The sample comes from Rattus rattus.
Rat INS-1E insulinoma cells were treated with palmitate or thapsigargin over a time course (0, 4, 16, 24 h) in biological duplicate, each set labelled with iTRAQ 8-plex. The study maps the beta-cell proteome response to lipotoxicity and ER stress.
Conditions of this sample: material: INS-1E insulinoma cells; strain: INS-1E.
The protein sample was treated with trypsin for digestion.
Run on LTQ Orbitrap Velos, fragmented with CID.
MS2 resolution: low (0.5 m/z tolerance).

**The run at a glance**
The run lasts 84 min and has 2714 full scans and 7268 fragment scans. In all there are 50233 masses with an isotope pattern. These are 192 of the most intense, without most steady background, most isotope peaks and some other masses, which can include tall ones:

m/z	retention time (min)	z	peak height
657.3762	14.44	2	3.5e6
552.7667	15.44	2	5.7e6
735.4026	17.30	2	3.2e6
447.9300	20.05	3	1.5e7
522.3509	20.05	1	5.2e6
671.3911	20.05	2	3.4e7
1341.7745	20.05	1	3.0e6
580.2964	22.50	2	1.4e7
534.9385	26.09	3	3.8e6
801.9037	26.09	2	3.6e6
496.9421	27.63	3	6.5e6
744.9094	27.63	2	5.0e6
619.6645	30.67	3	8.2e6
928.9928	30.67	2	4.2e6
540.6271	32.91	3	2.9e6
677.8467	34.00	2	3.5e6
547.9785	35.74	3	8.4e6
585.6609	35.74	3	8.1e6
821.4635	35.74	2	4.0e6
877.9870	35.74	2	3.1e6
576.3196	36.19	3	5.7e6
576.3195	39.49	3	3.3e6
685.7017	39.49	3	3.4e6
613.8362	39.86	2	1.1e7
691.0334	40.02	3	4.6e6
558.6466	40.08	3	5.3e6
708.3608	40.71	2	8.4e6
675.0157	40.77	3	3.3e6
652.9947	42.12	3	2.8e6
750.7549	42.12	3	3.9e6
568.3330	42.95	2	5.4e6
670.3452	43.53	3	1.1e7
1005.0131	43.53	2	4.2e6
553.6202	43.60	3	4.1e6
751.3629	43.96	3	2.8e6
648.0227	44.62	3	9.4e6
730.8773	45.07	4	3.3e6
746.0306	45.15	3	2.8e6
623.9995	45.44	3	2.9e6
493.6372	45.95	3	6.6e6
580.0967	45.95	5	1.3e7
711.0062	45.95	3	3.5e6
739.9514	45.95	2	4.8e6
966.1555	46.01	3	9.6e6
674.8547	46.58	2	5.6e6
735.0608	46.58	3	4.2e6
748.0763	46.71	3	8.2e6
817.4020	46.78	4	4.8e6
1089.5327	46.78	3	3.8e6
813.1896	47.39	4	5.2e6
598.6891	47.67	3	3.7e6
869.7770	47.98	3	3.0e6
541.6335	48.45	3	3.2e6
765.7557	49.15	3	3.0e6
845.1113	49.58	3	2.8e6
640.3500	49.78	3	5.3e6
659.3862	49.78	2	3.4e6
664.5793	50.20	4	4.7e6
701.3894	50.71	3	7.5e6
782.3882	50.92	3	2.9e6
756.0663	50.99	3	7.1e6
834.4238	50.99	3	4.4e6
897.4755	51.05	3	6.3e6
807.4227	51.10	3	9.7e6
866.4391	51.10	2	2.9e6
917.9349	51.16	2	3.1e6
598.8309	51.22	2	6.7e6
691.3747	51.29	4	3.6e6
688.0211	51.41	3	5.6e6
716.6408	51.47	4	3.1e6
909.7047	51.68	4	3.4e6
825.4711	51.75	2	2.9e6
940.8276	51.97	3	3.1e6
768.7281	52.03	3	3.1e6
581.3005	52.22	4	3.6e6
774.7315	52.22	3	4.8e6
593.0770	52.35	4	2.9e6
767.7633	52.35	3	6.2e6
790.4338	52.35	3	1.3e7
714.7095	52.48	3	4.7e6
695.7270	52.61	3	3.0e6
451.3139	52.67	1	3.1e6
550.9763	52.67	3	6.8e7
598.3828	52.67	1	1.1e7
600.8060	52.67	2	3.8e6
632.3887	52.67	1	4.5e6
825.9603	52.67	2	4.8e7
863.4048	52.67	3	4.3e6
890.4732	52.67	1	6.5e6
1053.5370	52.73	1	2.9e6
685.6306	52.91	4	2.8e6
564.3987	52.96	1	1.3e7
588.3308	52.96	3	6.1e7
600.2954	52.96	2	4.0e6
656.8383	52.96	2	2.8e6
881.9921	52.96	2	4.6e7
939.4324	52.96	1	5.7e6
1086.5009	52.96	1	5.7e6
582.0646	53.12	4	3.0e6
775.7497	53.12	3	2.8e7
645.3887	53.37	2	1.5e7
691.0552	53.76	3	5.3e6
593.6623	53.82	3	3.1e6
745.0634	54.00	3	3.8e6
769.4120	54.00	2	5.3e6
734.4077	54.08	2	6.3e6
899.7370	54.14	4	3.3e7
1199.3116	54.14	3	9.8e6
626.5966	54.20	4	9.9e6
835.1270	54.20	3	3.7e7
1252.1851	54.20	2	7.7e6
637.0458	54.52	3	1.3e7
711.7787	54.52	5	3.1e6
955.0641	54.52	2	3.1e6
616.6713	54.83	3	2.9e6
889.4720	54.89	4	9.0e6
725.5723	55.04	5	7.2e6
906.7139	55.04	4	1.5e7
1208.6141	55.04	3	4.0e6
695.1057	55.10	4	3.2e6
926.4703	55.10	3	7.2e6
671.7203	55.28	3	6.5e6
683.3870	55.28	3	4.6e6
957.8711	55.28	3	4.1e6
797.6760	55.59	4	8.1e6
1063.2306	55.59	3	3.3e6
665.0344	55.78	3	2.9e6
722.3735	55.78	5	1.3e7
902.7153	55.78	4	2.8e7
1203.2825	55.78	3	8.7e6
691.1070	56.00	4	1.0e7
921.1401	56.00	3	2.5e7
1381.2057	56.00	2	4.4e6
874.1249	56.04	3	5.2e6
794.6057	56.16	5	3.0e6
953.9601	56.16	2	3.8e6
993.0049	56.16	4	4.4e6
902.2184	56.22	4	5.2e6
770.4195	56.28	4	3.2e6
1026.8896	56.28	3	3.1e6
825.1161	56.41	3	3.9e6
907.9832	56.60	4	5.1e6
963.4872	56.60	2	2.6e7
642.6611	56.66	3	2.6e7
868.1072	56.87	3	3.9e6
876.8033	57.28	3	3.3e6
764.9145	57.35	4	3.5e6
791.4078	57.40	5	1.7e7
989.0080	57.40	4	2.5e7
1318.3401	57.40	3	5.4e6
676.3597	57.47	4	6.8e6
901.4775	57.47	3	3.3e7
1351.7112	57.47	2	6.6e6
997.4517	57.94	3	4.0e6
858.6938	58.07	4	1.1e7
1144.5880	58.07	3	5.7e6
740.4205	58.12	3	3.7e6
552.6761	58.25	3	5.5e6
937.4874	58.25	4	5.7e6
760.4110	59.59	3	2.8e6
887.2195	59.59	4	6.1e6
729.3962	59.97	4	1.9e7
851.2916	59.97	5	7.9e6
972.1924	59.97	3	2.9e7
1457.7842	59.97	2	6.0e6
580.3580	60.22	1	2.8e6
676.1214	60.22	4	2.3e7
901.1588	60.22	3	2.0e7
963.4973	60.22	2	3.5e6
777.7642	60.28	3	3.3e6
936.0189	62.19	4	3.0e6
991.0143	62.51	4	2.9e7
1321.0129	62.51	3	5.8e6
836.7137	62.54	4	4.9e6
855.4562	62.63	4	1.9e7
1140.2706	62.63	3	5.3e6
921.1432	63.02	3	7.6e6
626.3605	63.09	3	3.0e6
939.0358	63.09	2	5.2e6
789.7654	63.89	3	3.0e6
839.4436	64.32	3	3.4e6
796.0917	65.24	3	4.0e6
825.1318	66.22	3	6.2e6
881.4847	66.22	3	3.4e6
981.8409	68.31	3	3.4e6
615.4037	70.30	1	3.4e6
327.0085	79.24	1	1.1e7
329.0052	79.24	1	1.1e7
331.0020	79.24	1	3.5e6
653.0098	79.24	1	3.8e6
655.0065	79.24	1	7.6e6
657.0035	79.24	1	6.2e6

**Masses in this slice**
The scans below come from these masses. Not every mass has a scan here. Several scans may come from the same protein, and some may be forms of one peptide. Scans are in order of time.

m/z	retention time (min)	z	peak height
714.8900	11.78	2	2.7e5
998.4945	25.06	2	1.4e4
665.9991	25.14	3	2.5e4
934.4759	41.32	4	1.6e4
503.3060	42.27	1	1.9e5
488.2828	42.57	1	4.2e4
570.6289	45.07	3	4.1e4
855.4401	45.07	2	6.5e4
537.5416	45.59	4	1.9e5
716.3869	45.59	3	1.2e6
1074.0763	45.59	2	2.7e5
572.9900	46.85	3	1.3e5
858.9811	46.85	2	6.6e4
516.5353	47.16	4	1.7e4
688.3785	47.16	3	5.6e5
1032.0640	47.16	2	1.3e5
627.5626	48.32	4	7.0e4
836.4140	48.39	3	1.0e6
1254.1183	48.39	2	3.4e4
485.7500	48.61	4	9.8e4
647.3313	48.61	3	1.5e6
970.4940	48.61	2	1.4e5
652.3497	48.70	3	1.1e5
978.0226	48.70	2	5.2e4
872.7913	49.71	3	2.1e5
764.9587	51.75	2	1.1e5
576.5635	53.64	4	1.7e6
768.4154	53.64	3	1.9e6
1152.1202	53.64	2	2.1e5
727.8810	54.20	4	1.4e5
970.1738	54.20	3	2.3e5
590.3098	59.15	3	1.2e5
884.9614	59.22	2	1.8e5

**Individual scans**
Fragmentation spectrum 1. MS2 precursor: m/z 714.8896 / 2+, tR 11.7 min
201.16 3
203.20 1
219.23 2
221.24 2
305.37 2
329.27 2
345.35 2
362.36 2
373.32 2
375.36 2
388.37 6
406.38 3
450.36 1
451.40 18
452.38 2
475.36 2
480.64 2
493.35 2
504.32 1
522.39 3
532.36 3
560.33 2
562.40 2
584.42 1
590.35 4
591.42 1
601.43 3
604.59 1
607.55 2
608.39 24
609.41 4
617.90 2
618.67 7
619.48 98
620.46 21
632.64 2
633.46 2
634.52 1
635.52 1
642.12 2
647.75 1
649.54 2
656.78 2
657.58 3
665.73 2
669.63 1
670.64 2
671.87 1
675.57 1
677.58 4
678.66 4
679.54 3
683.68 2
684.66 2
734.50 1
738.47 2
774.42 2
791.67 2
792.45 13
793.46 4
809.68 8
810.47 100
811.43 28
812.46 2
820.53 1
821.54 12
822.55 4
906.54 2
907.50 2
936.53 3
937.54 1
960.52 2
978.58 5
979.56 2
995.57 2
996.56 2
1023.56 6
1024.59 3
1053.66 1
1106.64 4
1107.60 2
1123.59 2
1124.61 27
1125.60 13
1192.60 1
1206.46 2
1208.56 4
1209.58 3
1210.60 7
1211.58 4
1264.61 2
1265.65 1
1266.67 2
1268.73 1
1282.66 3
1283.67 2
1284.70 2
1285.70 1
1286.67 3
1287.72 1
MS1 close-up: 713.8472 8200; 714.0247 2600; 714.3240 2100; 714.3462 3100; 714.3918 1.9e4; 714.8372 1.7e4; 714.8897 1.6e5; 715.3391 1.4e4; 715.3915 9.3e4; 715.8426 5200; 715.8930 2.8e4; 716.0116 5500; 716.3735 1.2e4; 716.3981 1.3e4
Fragment assignments: y1 +K(+304.21) (451.40), y2 +A (522.39), y3 +P (619.48), y5 +SD (821.54), y6 +D (936.53), y7 +S (1023.56), b1 +(+304.21)-T (406.38), b3 +SD (608.39), b5 +SD (810.47), b7 +PA (978.58), y3-H2O (601.43), b3-H2O (590.35), b5-H2O (792.45), y1 M+1 (452.38), b3-H2O M+1 (591.42), b3 M+1 (609.41), y3 M+1 (620.46), b5-H2O M+1 (793.46), b5 M+1 (811.43), y5 M+1 (822.55), y6 M+1 (937.54), b7 M+1 (979.56), y7 M+1 (1024.59)
Possible identities:
- (+304.21)-TSDSDPAK(+304.21): 0.99

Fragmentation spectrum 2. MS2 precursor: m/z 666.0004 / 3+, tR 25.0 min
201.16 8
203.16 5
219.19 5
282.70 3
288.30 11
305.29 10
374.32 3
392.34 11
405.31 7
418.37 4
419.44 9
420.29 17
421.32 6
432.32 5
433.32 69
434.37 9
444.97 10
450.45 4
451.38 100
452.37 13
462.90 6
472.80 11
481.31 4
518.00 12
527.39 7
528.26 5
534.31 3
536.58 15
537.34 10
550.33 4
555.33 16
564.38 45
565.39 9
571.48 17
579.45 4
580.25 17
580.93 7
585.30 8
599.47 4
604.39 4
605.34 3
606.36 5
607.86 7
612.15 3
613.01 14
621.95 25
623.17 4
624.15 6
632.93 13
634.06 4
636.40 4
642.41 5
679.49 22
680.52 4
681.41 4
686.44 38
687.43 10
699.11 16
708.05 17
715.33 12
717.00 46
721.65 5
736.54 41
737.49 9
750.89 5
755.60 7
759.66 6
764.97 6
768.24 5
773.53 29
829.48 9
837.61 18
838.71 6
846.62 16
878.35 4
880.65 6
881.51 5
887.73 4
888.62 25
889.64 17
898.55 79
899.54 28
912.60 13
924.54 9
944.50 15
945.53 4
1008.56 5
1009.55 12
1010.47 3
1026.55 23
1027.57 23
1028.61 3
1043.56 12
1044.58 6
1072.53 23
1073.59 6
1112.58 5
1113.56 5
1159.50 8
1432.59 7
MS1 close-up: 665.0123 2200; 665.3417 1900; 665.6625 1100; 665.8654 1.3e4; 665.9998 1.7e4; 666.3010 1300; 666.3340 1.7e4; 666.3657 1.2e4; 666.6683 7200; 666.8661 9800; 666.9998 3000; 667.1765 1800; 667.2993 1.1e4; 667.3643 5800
Fragment assignments: y1 +K(+304.21) (451.38), y2 +I (564.38), y3 +D (679.49), y4 +G (736.54), y5 +T (837.61), y5^2 (419.44), y6 +S (924.54), y6^2 (462.90), b1 +(+304.21)-S (392.34), b2 +Y (555.33), b3 +C(+57.02) (715.33), b4 +N (829.48), b5 +D (944.50), b5^2 (472.80), b6 +Q (1072.53), b7 +S (1159.50), b7^2 (580.25), b10 +TGD (1432.59), b10^2 (717.00), b11^2 +I (773.53), y1-H2O (433.32), y7-H2O^2 (518.00), b7-H2O^2 (571.48), b8-H2O^2 (621.95), b10-H2O^2 (708.05), y1 M+1 (452.37), y2 M+1 (565.39), y3 M+1 (680.52), y4 M+1 (737.49), y5 M+1 (838.71), b5 M+1 (945.53), b6 M+1 (1073.59)
Possible identities:
- (+304.21)-SYC(+57.02)NDQSTGDIK(+304.21): 0.99

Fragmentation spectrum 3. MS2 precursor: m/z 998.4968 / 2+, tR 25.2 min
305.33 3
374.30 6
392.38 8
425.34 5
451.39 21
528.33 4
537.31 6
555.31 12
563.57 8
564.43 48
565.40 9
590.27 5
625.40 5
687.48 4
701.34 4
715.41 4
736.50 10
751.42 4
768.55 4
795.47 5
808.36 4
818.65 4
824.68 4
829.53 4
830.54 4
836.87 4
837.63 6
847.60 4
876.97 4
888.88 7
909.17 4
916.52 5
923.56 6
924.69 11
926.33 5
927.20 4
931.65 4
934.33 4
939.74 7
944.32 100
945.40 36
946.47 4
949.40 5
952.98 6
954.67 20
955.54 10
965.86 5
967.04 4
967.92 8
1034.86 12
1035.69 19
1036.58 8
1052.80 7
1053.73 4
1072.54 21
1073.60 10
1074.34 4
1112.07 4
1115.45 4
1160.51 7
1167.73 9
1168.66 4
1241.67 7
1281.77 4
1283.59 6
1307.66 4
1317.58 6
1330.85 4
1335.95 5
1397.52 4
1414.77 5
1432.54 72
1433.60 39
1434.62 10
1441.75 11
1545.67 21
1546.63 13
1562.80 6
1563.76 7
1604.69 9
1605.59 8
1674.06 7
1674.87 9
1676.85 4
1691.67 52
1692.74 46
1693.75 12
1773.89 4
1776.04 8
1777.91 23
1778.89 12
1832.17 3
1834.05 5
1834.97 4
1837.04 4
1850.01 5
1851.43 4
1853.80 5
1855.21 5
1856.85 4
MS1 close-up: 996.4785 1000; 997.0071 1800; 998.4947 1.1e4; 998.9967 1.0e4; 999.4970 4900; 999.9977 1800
The same neutral mass as scan 2, in a different charge state and at about the same time. Shared peaks include that scan's b5, b6, b10, y1, y2, y4, y5 and y6.
Fragment assignments: y1 +K(+304.21) (451.39), y2 +I (564.43), y4 +GD (736.50), y5 +T (837.63), y6 +S (924.69), y8 +DQ (1167.73), y9 +N (1281.77), y10 +C(+57.02) (1441.75), y11 +Y (1604.69), b1 +(+304.21)-S (392.38), b2 +Y (555.31), b3 +C(+57.02) (715.41), b4 +N (829.53), b5 +D (944.32), b6 +Q (1072.54), b9 +STG (1317.58), b10 +D (1432.54), b11 +I (1545.67), b2-H2O (537.31), b5-H2O (926.33), a3 (687.48), a5 (916.52), y2 M+1 (565.40), b5 M+1 (945.40), b6 M+1 (1073.60), y8 M+1 (1168.66), b10 M+1 (1433.60), b11 M+1 (1546.63), y11 M+1 (1605.59)
Possible identities:
- (+304.21)-SYC(+57.02)NDQSTGDIK(+304.21): 0.99

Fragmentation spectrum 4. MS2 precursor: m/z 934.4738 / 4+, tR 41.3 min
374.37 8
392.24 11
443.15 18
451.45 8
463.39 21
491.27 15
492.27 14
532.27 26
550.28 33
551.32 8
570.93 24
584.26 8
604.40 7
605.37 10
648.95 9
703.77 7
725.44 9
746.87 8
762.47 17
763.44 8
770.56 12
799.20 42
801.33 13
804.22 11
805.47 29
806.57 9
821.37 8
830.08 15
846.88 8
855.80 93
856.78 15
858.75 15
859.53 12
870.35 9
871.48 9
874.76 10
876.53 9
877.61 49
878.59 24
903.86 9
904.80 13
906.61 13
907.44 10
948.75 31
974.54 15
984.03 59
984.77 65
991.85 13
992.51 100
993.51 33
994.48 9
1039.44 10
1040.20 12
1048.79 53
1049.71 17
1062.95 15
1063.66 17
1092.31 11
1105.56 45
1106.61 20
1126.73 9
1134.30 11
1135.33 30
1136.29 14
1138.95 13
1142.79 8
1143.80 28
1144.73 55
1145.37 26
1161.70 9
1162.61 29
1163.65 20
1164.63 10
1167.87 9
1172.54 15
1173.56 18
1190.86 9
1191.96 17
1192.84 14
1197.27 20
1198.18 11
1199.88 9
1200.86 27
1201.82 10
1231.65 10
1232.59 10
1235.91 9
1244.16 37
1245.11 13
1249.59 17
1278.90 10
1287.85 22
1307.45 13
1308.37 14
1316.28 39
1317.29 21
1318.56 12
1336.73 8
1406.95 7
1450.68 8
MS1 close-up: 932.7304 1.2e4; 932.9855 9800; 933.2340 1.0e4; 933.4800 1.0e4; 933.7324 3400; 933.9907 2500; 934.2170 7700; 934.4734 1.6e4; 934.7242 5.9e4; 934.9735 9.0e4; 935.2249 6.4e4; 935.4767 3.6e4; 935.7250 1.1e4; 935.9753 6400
Fragment assignments: y1 +K(+304.21) (451.45), y4 +RK(+304.21)Q (1167.87), y7^2 +NEE (770.56), y8^2 +G (799.20), y9^2 +L (855.80), y11^2 +AD (948.75), y12^2 +A (984.03), y13^2 +E (1048.79), b1 +(+304.21)-S (392.24), b2 +A (463.39), b3 +S (550.28), b5 +PD (762.47), b6 +D (877.61), b7 +D (992.51), b8 +L (1105.56), b9 +G (1162.61), b10 +S (1249.59), b11 +S (1336.73), b12 +N (1450.68), y5-H2O (1278.90), b7-H2O (974.54), b10-H2O (1231.65), b3 M+1 (551.32), b5 M+1 (763.44), b6 M+1 (878.59), b7 M+1 (993.51), b8 M+1 (1106.61), b9 M+1 (1163.65), b10-H2O M+1 (1232.59)
Possible identities:
- (+304.21)-SASPDDDLGSSNWEAADLGNEERK(+304.21)QK(+304.21) at M+3: 0.50
- (+304.21)-SASPDDDLGSSN(+0.98)WEAADLGNEERK(+304.21)QK(+304.21) at M+2: 0.25
- (+304.21)-SASPDDDLGSSNWEAADLGN(+0.98)EERK(+304.21)QK(+304.21) at M+2: 0.20
A deamidated peptide is hard to tell from a heavier isotope of the unmodified one.

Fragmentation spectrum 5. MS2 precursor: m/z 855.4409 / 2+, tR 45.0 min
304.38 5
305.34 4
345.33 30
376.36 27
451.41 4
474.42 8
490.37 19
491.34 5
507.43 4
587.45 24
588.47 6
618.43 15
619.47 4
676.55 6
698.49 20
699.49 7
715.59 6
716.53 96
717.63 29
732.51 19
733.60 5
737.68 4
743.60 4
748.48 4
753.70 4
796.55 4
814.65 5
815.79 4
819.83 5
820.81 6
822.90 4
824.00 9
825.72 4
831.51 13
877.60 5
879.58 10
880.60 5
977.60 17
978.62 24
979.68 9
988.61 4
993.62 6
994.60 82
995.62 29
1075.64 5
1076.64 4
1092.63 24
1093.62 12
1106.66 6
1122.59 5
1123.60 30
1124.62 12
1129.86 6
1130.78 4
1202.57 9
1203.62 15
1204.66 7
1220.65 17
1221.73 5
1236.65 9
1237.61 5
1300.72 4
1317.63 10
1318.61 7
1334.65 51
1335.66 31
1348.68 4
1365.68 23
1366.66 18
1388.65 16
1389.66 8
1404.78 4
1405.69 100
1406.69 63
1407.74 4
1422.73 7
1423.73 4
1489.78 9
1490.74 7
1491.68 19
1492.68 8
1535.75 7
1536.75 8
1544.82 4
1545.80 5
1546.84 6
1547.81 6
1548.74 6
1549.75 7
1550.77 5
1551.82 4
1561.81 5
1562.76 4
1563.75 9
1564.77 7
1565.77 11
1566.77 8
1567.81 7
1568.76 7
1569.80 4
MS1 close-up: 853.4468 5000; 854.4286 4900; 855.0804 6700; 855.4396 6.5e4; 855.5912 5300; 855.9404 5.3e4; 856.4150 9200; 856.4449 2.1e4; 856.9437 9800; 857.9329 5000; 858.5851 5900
Fragment assignments: y3 +GIR (345.33), y4 +E (474.42), y5 +I (587.45), y6 +E (716.53), y7 +D (831.51), y8 +F (978.62), y9 +N (1092.63), y10 +Q (1220.65), y11 +N (1334.65), b1 +(+304.21)-A (376.36), b2 +N (490.37), b3 +Q (618.43), b4 +N (732.51), b5 +F (879.58), b6 +D (994.60), b7 +E (1123.60), b8 +I (1236.65), b9 +E (1365.68), b10 +G (1422.73), b11 +I (1535.75), y6-H2O (698.49), y9-NH3 (1075.64), y10-NH3 (1203.62), y11-NH3 (1317.63), b4-NH3 (715.59), b6-NH3 (977.60), b7-NH3 (1106.66), b9-NH3 (1348.68), b10-H2O (1404.78), b10-NH3 (1405.69), b2 M+1 (491.34), y5 M+1 (588.47), b3 M+1 (619.47), y6 M+1 (717.63), b4 M+1 (733.60), b5 M+1 (880.60), y8 M+1 (979.68), b6 M+1 (995.62), y9-NH3 M+1 (1076.64), y9 M+1 (1093.62), b7 M+1 (1124.62), y10-NH3 M+1 (1204.66), y10 M+1 (1221.73), b8 M+1 (1237.61), y11-NH3 M+1 (1318.61), y11 M+1 (1335.66), b9 M+1 (1366.66), b10-NH3 M+1 (1406.69), b10 M+1 (1423.73)
Possible identities:
- (+304.21)-ANQNFDEIEGIR: 0.99

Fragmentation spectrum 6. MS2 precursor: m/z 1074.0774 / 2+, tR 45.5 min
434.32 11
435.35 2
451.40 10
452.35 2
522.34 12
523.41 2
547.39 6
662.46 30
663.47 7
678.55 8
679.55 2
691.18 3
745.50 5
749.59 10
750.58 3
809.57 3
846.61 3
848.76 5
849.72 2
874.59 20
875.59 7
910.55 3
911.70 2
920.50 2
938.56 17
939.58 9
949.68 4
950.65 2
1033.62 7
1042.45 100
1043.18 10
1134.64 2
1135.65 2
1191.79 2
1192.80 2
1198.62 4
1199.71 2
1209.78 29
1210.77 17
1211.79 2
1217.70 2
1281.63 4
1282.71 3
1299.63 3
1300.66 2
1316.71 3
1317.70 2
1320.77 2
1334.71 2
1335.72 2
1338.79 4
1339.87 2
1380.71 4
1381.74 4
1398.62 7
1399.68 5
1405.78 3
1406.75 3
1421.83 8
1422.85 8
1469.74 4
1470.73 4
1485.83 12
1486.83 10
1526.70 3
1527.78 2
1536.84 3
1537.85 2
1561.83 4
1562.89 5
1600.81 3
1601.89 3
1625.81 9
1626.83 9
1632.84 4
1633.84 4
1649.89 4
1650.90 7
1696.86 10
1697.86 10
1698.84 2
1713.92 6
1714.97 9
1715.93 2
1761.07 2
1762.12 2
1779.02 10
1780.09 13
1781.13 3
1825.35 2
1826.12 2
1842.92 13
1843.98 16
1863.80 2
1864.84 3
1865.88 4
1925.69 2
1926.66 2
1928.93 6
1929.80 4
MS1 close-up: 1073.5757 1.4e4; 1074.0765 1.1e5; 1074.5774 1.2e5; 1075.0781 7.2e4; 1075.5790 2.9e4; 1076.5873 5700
Fragment assignments: y1 +K(+304.21) (451.40), y2 +A (522.34), y4 +GV (678.55), y5 +A (749.59), y7 +TV (949.68), y9 +PY (1209.78), y10 +E (1338.79), y11 +M(+15.99) (1485.83), y12 +D (1600.81), y13 +L (1713.92), b1 +(+304.21)-E (434.32), b2 +L (547.39), b3 +D (662.46), b4 +M(+15.99) (809.57), b5 +E (938.56), b7 +PY (1198.62), b8 +T (1299.63), b9 +V (1398.62), b10 +A (1469.74), b11 +G (1526.70), b12 +V (1625.81), b13 +A (1696.86), y9-H2O (1191.79), y10-H2O (1320.77), b5-H2O (920.50), b8-H2O (1281.63), b9-H2O (1380.71), a5 (910.55), b1 M+1 (435.35), y1 M+1 (452.35), y2 M+1 (523.41), b3 M+1 (663.47), y4 M+1 (679.55), y5 M+1 (750.58), b5 M+1 (939.58), y7 M+1 (950.65), b7 M+1 (1199.71), y9 M+1 (1210.77), b8-H2O M+1 (1282.71), b8 M+1 (1300.66), y10 M+1 (1339.87), b9 M+1 (1399.68), b10 M+1 (1470.73), y11 M+1 (1486.83), b11 M+1 (1527.78), y12 M+1 (1601.89), b12 M+1 (1626.83), b13 M+1 (1697.86)
Possible identities:
- (+304.21)-ELDM(+15.99)EPYTVAGVAK(+304.21): 0.99

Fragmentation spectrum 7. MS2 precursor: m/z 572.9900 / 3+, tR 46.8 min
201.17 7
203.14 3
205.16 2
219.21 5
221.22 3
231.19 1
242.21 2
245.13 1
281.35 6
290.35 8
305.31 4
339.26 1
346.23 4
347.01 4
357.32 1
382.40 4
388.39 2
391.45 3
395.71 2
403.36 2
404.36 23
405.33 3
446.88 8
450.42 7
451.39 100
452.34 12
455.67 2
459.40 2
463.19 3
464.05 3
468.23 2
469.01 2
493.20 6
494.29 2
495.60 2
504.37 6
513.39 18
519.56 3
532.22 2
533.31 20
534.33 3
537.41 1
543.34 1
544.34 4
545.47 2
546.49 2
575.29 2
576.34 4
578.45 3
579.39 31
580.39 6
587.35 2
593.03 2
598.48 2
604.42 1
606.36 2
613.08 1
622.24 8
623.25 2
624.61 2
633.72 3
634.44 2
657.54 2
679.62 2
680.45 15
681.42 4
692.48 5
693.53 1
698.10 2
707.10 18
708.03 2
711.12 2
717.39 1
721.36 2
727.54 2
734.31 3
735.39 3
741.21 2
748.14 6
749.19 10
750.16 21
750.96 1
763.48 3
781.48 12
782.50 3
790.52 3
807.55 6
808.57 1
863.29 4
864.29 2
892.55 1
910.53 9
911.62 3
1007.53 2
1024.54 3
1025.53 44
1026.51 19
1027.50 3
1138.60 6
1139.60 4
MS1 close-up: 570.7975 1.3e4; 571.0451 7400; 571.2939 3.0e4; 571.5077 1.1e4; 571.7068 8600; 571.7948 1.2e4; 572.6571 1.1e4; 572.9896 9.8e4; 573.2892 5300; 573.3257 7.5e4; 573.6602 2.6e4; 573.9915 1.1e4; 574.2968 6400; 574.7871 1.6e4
Fragment assignments: y1 +K(+304.21) (451.39), y2 +Q (579.39), y3 +L (692.48), y4 +D (807.55), y8^2 (657.54), b1 +(+304.21)-V (404.36), b2 +E (533.31), b3 +F (680.45), b4 +T (781.48), b5 +E (910.53), b6 +D (1025.53), b6^2 (513.39), b7 +L (1138.60), b4-H2O (763.48), b1 M+1 (405.33), y1 M+1 (452.34), b2 M+1 (534.33), y2 M+1 (580.39), b3 M+1 (681.42), y3 M+1 (693.53), b4 M+1 (782.50), y4 M+1 (808.57), b5 M+1 (911.62), b6 M+1 (1026.51), b7 M+1 (1139.60)
Possible identities:
- (+304.21)-VEFTEDLQK(+304.21): 0.99

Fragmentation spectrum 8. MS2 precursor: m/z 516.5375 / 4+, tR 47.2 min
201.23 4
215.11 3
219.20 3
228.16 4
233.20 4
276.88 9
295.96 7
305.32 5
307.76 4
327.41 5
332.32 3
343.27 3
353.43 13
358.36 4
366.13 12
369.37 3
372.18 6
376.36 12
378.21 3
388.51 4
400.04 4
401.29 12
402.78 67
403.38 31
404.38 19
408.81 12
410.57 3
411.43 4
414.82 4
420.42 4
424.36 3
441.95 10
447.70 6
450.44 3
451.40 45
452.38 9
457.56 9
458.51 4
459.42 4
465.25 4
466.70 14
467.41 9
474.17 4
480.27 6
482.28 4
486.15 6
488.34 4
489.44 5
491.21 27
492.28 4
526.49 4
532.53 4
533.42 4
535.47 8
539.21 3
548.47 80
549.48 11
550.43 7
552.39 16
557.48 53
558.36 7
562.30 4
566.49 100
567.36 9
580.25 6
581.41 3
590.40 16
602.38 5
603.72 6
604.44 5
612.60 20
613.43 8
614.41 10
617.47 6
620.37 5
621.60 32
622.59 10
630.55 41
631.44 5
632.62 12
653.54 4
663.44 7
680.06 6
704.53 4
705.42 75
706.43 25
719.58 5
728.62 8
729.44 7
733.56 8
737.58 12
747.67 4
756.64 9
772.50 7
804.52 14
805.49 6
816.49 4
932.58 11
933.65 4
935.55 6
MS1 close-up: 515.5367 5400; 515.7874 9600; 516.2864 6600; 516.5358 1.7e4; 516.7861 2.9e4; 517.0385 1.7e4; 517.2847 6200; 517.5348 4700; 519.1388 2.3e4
Fragment assignments: y1 +K(+304.21) (451.40), y2 +T (552.39), y2^2 (276.88), y3 +T (653.54), y7^2 (566.49), y8^2 +Q (630.55), y10^2 +DV (737.58), b1 +(+304.21)-A (376.36), b2 +D (491.21), b3 +V (590.40), b4 +D (705.42), b4^2 (353.43), b5 +V (804.52), b5^2 (402.78), b6 +Q (932.58), b6^2 (466.70), b9^2 +PYA (632.62), b11^2 +FT (756.64), y2-NH3 (535.47), y7-H2O^2 (557.48), y1 M+1 (452.38), b2 M+1 (492.28), b4 M+1 (706.43), b5 M+1 (805.49), b6 M+1 (933.65)
Possible identities:
- (+304.21)-ADVDVQPYAFTTK(+304.21): 0.99

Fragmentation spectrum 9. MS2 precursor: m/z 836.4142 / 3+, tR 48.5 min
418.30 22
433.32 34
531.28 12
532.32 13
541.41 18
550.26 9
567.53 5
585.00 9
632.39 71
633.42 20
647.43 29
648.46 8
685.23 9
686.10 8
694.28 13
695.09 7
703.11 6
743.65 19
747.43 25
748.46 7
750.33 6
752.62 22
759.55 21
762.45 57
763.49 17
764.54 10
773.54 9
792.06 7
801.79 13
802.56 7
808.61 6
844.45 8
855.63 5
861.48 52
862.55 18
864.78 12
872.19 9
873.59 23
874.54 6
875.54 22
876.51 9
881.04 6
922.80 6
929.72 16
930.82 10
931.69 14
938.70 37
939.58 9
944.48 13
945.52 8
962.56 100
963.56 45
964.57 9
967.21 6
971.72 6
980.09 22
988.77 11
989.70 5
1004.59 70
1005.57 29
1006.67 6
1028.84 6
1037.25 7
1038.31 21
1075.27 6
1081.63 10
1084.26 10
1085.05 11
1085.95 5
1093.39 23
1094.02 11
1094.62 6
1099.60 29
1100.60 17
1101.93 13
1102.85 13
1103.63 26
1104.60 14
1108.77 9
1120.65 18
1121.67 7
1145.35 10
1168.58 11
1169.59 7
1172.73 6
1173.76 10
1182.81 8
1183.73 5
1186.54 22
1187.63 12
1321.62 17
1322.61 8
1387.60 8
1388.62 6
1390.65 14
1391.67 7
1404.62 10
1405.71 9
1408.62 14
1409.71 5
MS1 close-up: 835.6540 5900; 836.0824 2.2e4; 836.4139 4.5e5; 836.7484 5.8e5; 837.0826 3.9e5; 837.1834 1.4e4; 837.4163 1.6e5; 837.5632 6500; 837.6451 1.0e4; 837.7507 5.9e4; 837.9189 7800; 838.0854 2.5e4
Fragment assignments: y4 (418.30), y5 +I (531.28), y6 +T (632.39), y7 +D (747.43), y8 +N (861.48), y9 +T (962.56), y10 +H (1099.60), y10^2 (550.26), y11 +S (1186.54), y12 +W(+31.99) (1404.62), y12^2 (703.11), y13^2 +V (752.62), y15^2 +LE (873.59), y18^2 +VDD (1038.31), b1 +(+304.21)-Q (433.32), b2 +V (532.32), b3 +D (647.43), b4 +D (762.45), b5 +L (875.54), b6 +E (1004.59), b7 +V (1103.63), b8 +W(+31.99) (1321.62), b10^2 +SH (773.54), b12^2 +TN (881.04), b13^2 +D (938.70), y8-NH3 (844.45), b17-H2O^2 (1108.77), y6 M+1 (633.42), b3 M+1 (648.46), y7 M+1 (748.46), b4 M+1 (763.49), y8 M+1 (862.55), b5 M+1 (876.51), y9 M+1 (963.56), b6 M+1 (1005.57), y10 M+1 (1100.60), b7 M+1 (1104.60), y11 M+1 (1187.63), b8 M+1 (1322.61), y12 M+1 (1405.71)
Possible identities:
- (+304.21)-QVDDLEVW(+31.99)SHTNDTIGSVR: 0.90

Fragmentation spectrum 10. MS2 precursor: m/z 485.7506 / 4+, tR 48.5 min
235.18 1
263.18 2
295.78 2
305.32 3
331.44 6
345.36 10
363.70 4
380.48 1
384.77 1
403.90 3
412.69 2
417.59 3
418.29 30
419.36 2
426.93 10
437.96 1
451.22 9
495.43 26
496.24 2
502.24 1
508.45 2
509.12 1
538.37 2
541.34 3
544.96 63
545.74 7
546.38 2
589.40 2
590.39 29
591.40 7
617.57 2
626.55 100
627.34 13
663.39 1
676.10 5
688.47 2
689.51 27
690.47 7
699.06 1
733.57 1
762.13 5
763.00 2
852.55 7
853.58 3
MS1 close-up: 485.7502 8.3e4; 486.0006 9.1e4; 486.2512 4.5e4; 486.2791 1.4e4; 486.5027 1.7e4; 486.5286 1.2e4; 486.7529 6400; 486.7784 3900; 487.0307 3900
Fragment assignments: y5 (541.34), y9^2 (495.43), y10^2 +V (544.96), y11^2 +Y (626.55), y12^2 +V (676.10), y12^3 (451.22), y14^2 +GD (762.13), b1 +(+304.21)-L (418.29), b3 +GD (590.39), b4 +V (689.51), b5 +Y (852.55), b5^2 (426.93), b1 M+1 (419.36), b4 M+1 (690.47), b5 M+1 (853.58)
Possible identities:
- (+304.21)-LGDVYVN(+0.98)DAFGTAHR: 0.95

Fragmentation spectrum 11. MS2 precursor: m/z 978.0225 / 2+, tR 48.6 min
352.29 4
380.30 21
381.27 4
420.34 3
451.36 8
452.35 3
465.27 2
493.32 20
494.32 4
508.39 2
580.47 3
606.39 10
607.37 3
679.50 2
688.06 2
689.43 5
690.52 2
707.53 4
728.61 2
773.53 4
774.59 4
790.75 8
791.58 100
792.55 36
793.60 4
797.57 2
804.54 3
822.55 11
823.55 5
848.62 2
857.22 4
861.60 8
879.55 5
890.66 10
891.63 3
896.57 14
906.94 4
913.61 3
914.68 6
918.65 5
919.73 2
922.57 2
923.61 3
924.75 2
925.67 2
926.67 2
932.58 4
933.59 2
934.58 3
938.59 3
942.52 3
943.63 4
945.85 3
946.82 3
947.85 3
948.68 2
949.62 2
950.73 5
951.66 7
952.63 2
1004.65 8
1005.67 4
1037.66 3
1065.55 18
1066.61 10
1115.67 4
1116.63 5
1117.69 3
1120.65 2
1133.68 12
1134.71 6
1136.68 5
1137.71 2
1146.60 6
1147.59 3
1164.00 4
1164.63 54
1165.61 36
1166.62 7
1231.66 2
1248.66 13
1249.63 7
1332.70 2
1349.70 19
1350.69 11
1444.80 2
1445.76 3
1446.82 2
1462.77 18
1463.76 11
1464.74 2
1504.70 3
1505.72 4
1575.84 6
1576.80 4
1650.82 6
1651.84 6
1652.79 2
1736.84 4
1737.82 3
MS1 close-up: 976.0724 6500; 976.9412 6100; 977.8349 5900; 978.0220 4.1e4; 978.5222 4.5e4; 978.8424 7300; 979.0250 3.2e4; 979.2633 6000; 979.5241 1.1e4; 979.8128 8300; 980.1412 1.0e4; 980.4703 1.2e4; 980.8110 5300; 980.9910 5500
Fragment assignments: y1 +K(+304.21) (451.36), y2 +E (580.47), y4 +PN (791.58), y5 +V (890.66), y6 +N (1004.65), y7 +E (1133.68), y8 +D (1248.66), y9 +T (1349.70), y10 +L (1462.77), y11 +I (1575.84), b3 +(+42.01)-SLH (380.30), b4 +I (493.32), b5 +L (606.39), b6 +T (707.53), b7 +D (822.55), b8 +E (951.66), b9 +N (1065.55), b10 +V (1164.63), b13 +PNE (1504.70), y4-H2O (773.53), y7-H2O (1115.67), y7-NH3 (1116.63), y8-NH3 (1231.66), y9-NH3 (1332.70), y10-H2O (1444.80), y10-NH3 (1445.76), b6-H2O (689.43), b7-H2O (804.54), b10-H2O (1146.60), a3 (352.29), a4 (465.27), a6 (679.50), a10 (1136.68), b3 M+1 (381.27), y1 M+1 (452.35), b4 M+1 (494.32), b5 M+1 (607.37), b6-H2O M+1 (690.52), y4 M+1 (792.55), b7 M+1 (823.55), y5 M+1 (891.63), b8 M+1 (952.63), y6 M+1 (1005.67), b9 M+1 (1066.61), y7-NH3 M+1 (1117.69), y7 M+1 (1134.71), b10 M+1 (1165.61), y8 M+1 (1249.63), y9 M+1 (1350.69), y10-NH3 M+1 (1446.82), y10 M+1 (1463.76), b13 M+1 (1505.72), y11 M+1 (1576.80)
Possible identities:
- (+42.01)-SLHILTDENVPNEK(+304.21): 0.99

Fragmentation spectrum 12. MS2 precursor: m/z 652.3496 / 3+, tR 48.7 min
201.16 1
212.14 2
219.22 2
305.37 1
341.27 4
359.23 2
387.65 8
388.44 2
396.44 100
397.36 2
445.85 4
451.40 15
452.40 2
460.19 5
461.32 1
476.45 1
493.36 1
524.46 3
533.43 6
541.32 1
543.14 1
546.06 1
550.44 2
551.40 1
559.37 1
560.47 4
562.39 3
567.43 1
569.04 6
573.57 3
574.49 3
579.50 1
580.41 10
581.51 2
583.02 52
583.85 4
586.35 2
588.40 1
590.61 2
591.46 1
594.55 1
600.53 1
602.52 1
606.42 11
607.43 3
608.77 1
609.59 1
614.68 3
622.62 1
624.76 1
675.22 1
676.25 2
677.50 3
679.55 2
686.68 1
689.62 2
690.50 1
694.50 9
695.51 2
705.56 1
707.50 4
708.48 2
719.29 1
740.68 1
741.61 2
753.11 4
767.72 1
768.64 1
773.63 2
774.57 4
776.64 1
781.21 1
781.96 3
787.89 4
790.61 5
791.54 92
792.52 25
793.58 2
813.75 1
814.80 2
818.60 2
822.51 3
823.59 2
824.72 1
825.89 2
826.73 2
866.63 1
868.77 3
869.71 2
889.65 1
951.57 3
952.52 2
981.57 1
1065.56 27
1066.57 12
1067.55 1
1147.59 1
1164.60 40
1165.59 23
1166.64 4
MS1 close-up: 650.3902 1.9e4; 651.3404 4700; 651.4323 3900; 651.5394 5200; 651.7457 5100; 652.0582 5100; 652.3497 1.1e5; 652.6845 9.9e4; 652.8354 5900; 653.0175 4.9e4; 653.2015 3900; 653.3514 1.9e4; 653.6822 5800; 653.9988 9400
The same neutral mass as scan 11, in a different charge state and at about the same time. Shared peaks include scan 11's b6, b7, b8, b9, b10, y1, y2 and y4.
Fragment assignments: y1 +K(+304.21) (451.40), y2 +E (580.41), y3 +N (694.50), y4 +P (791.54), y4^2 (396.44), y5^2 +V (445.85), b5 (606.42), b6 +T (707.50), b7 +D (822.51), b8 +E (951.57), b9 +N (1065.56), b9^2 (533.43), b10 +V (1164.60), b10^2 (583.02), b13^2 +PNE (753.11), y2-H2O (562.39), y3-NH3 (677.50), y4-NH3 (774.57), b9-H2O^2 (524.46), y1 M+1 (452.40), y2 M+1 (581.51), b5 M+1 (607.43), y3 M+1 (695.51), b6 M+1 (708.48), y4 M+1 (792.52), b7 M+1 (823.59), b8 M+1 (952.52), b9 M+1 (1066.57), b10 M+1 (1165.59)
Possible identities:
- (+42.01)-SLHILTDENVPNEK(+304.21): 0.99

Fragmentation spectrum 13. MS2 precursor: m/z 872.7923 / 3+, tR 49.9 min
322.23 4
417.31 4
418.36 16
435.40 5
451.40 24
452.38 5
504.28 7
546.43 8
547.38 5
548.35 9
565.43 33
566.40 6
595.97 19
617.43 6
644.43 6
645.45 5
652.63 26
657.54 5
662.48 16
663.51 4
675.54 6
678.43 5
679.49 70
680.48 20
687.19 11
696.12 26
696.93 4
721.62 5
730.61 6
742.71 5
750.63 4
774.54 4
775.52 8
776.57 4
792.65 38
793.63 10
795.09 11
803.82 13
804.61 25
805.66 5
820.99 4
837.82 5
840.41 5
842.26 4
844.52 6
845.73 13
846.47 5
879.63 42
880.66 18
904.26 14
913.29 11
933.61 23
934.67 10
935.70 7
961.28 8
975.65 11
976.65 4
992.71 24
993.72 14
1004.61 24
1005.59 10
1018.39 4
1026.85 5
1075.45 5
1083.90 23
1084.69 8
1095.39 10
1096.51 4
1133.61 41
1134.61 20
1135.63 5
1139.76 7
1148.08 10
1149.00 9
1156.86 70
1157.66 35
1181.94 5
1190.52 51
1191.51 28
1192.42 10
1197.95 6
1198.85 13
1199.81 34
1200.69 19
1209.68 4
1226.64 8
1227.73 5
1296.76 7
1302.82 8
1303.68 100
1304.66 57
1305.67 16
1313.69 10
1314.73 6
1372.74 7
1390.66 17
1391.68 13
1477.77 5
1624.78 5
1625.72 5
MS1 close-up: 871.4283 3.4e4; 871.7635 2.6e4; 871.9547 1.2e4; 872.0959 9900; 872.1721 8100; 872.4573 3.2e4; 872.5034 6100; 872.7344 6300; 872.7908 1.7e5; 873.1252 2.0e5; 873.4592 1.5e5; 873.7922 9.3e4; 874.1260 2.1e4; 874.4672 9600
Fragment assignments: y1 +K(+304.21) (451.40), y2 +N (565.43), y3 +N (679.49), y4 +L (792.65), y5 +S (879.63), y6 +L (992.71), y7 +M(+15.99) (1139.76), y8 +S (1226.64), y9 +S (1313.69), y11^2 +GI (742.71), b1 +(+304.21)-I (418.36), b2 +Q (546.43), b3 +E (675.54), b4 +E (804.61), b5 +E (933.61), b6 +A (1004.61), b7 +E (1133.61), b8 +G (1190.52), b8^2 (595.97), b9 +I (1303.68), b9^2 (652.63), b10 +S (1390.66), b10^2 (696.12), b11 +S (1477.77), b12 +M(+15.99) (1624.78), b14^2 +LS (913.29), b17^2 +LNN (1083.90), y2-NH3 (548.35), y3-NH3 (662.48), y4-H2O (774.54), y4-NH3 (775.52), y6-NH3 (975.65), y8-NH3 (1209.68), y9-NH3 (1296.76), b10-H2O (1372.74), b10-H2O^2 (687.19), b14-H2O^2 (904.26), y1 M+1 (452.38), y2 M+1 (566.40), y3-NH3 M+1 (663.51), y3 M+1 (680.48), y4 M+1 (793.63), b4 M+1 (805.66), y5 M+1 (880.66), b5 M+1 (934.67), y6 M+1 (993.72), b6 M+1 (1005.59), b7 M+1 (1134.61), b8 M+1 (1191.51), y8 M+1 (1227.73), b9 M+1 (1304.66), y9 M+1 (1314.73), b10 M+1 (1391.68), b12 M+1 (1625.72)
Possible identities:
- (+304.21)-IQEEEAEGISSM(+15.99)LSLNNK(+304.21): 0.99

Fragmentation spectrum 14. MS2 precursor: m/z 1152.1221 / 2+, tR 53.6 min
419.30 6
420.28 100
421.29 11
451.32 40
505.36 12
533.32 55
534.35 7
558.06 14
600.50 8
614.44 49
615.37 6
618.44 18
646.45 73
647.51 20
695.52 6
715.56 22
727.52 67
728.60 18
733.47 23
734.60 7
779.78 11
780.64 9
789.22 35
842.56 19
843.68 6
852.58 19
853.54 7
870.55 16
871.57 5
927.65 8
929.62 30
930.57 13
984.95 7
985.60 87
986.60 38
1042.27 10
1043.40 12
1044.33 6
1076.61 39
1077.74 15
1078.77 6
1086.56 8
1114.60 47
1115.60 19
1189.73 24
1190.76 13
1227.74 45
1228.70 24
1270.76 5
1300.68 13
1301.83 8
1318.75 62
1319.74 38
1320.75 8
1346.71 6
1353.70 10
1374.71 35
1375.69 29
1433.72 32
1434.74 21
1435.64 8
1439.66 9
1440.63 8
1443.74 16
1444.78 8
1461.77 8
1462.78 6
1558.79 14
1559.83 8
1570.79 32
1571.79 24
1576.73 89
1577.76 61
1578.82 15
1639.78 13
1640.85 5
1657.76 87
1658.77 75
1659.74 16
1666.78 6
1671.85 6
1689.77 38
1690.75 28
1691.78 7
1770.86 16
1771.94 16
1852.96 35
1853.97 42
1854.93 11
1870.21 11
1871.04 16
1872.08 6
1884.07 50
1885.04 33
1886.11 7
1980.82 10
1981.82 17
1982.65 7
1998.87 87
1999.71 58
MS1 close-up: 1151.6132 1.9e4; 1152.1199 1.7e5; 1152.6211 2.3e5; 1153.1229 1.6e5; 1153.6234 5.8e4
Fragment assignments: y1 +K(+304.21) (451.32), y2 +Y (614.44), y3 +I (727.52), y4 +D (842.56), y5 +S (929.62), y6 +F (1076.61), y7 +L (1189.73), y8 +E (1318.75), y9 +D (1433.72), y10 +H (1570.79), y11 +S (1657.76), y12 +I (1770.86), y13 +L (1884.07), b1 +(+304.21)-D (420.28), b2 +L (533.32), b3 +I (646.45), b4 +S (733.47), b5 +H (870.55), b6 +D (985.60), b7 +E (1114.60), b7^2 (558.06), b8 +L (1227.74), b9 +F (1374.71), b10 +S (1461.77), b11 +D (1576.73), b11^2 (789.22), b12 +I (1689.77), b13 +Y (1852.96), y8-H2O (1300.68), y11-H2O (1639.78), b4-H2O (715.56), b5-H2O (852.58), b10-H2O (1443.74), b11-H2O (1558.79), b12-H2O (1671.85), a2 (505.36), a3 (618.44), a7 (1086.56), a9 (1346.71), b1 M+1 (421.29), b2 M+1 (534.35), y2 M+1 (615.37), b3 M+1 (647.51), y3 M+1 (728.60), b4 M+1 (734.60), y4 M+1 (843.68), b5 M+1 (871.57), y5 M+1 (930.57), b6 M+1 (986.60), y6 M+1 (1077.74), b7 M+1 (1115.60), y7 M+1 (1190.76), b8 M+1 (1228.70), y8-H2O M+1 (1301.83), y8 M+1 (1319.74), b9 M+1 (1375.69), y9 M+1 (1434.74), b10 M+1 (1462.78), y10 M+1 (1571.79), b11 M+1 (1577.76), y11 M+1 (1658.77), b12 M+1 (1690.75), y12 M+1 (1771.94), b13 M+1 (1853.97), y13 M+1 (1885.04)
Possible identities:
- (+304.21)-DLISHDELFSDIYK(+304.21): 0.99

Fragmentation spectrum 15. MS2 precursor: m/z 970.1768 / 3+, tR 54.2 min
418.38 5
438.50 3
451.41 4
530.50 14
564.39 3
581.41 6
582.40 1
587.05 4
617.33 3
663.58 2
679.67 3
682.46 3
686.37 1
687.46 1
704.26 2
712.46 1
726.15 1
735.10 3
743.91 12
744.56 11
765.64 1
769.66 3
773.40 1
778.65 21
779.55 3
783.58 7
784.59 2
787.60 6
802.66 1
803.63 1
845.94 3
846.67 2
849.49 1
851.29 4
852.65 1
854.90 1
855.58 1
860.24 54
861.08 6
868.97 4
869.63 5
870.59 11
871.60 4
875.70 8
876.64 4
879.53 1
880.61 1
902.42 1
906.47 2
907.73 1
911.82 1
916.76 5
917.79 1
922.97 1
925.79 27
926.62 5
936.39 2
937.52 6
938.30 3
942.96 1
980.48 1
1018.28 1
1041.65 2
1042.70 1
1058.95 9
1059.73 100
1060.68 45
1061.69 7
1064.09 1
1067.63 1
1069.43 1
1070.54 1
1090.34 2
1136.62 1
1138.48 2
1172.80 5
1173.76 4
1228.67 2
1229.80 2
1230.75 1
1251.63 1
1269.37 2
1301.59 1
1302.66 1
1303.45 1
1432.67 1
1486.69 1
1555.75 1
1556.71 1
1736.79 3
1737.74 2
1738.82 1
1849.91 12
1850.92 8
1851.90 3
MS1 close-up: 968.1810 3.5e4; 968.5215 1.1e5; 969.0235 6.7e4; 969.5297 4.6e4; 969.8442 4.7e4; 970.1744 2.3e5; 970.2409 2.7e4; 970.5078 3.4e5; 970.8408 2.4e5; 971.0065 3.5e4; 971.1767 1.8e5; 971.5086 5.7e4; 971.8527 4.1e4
Fragment assignments: y1 +K(+304.21) (451.41), y2 +L (564.39), y4 +DV (778.65), y5 +P (875.70), y5^2 (438.50), y7 +PS (1059.73), y7^2 (530.50), y8 +L (1172.80), y8^2 (587.05), b1 +(+304.21)-L (418.38), b2 +Y (581.41), b3 +T (682.46), b4 +T (783.58), b5 +S (870.59), b10^2 (743.91), b11^2 +S (787.60), b12 +Y (1736.79), b12^2 (868.97), b13 +L (1849.91), b13^2 (925.79), y7-H2O (1041.65), b10-H2O^2 (735.10), b12-H2O^2 (860.24), b13-H2O^2 (916.76), b2 M+1 (582.40), y4 M+1 (779.55), b4 M+1 (784.59), b5 M+1 (871.60), y5 M+1 (876.64), y7-H2O M+1 (1042.70), y7 M+1 (1060.68), y8 M+1 (1173.76), b12 M+1 (1737.74), b13 M+1 (1850.92)
Possible identities:
- (+304.21)-LYTTSPNM(+15.99)EESYLPSPDVLK(+304.21): 0.99

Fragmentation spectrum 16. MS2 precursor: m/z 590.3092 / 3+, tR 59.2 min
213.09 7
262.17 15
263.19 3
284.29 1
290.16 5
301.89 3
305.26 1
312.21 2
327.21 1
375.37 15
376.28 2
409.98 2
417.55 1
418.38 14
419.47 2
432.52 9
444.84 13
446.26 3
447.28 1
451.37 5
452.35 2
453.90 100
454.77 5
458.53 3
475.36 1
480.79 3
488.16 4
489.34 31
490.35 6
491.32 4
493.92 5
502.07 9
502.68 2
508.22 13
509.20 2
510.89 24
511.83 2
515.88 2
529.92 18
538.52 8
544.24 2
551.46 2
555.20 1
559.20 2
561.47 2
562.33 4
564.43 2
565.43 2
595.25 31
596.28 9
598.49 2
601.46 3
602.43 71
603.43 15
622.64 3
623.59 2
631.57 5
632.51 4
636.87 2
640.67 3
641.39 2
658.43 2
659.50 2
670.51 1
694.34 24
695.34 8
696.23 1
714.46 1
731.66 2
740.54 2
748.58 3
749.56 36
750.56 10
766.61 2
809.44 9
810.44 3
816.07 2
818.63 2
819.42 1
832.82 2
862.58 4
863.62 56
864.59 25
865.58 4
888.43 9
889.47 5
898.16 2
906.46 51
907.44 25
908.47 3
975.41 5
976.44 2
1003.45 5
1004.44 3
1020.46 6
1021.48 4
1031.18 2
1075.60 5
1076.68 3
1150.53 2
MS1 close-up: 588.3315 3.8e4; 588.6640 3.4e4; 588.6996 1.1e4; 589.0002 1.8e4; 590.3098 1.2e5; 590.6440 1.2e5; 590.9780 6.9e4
Fragment assignments: y1 +K(+304.21) (451.37), y5 (749.56), y5^2 (375.37), y6 +L (862.58), y9 +AAA (1075.60), b5 (694.34), b8^2 +AAA (453.90), b9 +L (1020.46), b9^2 (510.89), b9-H2O^2 (502.07), y2 or y9^2 (538.52), y3 or y10^2 (595.25), b5 M+1 (695.34), y5 M+1 (750.56), b9 M+1 (1021.48), y9 M+1 (1076.68)
Possible identities:
- (+42.01)-M(+15.99)EFDLAAALGPGSK(+304.21): 0.90

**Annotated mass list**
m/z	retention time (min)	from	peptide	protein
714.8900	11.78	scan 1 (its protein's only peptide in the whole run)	(+304.21)-TSDSDPAK(+304.21)	Dap3 (rests on one peptide)
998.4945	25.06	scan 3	(+304.21)-SYC(+57.02)NDQSTGDIK(+304.21)	Hprt1
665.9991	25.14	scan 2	(+304.21)-SYC(+57.02)NDQSTGDIK(+304.21)	Hprt1
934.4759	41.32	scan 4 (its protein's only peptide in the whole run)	(+304.21)-SASPDDDLGSSNWEAADLGNEERK(+304.21)QK(+304.21) at M+3 (uncertain)	C1h11orf58 (rests on one peptide)
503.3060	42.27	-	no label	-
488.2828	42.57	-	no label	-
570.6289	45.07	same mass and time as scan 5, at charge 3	(+304.21)-ANQNFDEIEGIR	Kidins220
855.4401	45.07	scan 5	(+304.21)-ANQNFDEIEGIR	Kidins220
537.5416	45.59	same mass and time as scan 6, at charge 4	(+304.21)-ELDM(+15.99)EPYTVAGVAK(+304.21)	Usp9x
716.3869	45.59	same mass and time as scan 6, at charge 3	(+304.21)-ELDM(+15.99)EPYTVAGVAK(+304.21)	Usp9x
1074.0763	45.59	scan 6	(+304.21)-ELDM(+15.99)EPYTVAGVAK(+304.21)	Usp9x
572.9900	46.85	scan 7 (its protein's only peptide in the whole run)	(+304.21)-VEFTEDLQK(+304.21)	Uri1 (rests on one peptide)
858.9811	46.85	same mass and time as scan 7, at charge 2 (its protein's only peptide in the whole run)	(+304.21)-VEFTEDLQK(+304.21)	Uri1 (rests on one peptide)
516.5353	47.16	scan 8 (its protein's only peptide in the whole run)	(+304.21)-ADVDVQPYAFTTK(+304.21)	Gtpbp4 (rests on one peptide)
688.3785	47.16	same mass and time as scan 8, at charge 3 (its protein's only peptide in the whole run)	(+304.21)-ADVDVQPYAFTTK(+304.21)	Gtpbp4 (rests on one peptide)
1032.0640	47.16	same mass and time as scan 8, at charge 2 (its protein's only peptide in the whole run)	(+304.21)-ADVDVQPYAFTTK(+304.21)	Gtpbp4 (rests on one peptide)
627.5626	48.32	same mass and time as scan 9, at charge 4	(+304.21)-QVDDLEVW(+31.99)SHTNDTIGSVR	Usp9x
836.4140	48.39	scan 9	(+304.21)-QVDDLEVW(+31.99)SHTNDTIGSVR	Usp9x
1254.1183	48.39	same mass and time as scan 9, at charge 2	(+304.21)-QVDDLEVW(+31.99)SHTNDTIGSVR	Usp9x
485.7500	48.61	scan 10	(+304.21)-LGDVYVN(+0.98)DAFGTAHR	Pgk1
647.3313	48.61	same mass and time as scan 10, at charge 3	(+304.21)-LGDVYVN(+0.98)DAFGTAHR	Pgk1
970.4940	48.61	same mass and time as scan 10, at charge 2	(+304.21)-LGDVYVN(+0.98)DAFGTAHR	Pgk1
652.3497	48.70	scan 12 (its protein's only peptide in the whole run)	(+42.01)-SLHILTDENVPNEK(+304.21)	Tacc3 (rests on one peptide)
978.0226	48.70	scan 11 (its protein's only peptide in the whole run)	(+42.01)-SLHILTDENVPNEK(+304.21)	Tacc3 (rests on one peptide)
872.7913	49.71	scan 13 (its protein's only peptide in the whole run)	(+304.21)-IQEEEAEGISSM(+15.99)LSLNNK(+304.21)	Itpr3 (rests on one peptide)
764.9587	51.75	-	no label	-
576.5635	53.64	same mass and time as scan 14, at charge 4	(+304.21)-DLISHDELFSDIYK(+304.21)	Tpt1
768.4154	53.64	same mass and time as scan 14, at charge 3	(+304.21)-DLISHDELFSDIYK(+304.21)	Tpt1
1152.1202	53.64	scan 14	(+304.21)-DLISHDELFSDIYK(+304.21)	Tpt1
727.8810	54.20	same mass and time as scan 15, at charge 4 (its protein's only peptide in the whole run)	(+304.21)-LYTTSPNM(+15.99)EESYLPSPDVLK(+304.21)	Plcl2 (rests on one peptide)
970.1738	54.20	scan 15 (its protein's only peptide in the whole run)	(+304.21)-LYTTSPNM(+15.99)EESYLPSPDVLK(+304.21)	Plcl2 (rests on one peptide)
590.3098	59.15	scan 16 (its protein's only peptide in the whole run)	(+42.01)-M(+15.99)EFDLAAALGPGSK(+304.21)	C1h19orf33 (rests on one peptide)
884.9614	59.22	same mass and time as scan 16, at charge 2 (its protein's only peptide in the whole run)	(+42.01)-M(+15.99)EFDLAAALGPGSK(+304.21)	C1h19orf33 (rests on one peptide)

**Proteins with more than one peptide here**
- Scans 6 and 9: 2 peptides of ubiquitinyl hydrolase 1 (Usp9x, A0A0G2K2C7, Rattus norvegicus). These scans cover residues 903-921 and 1826-1839 of its 2559 residues.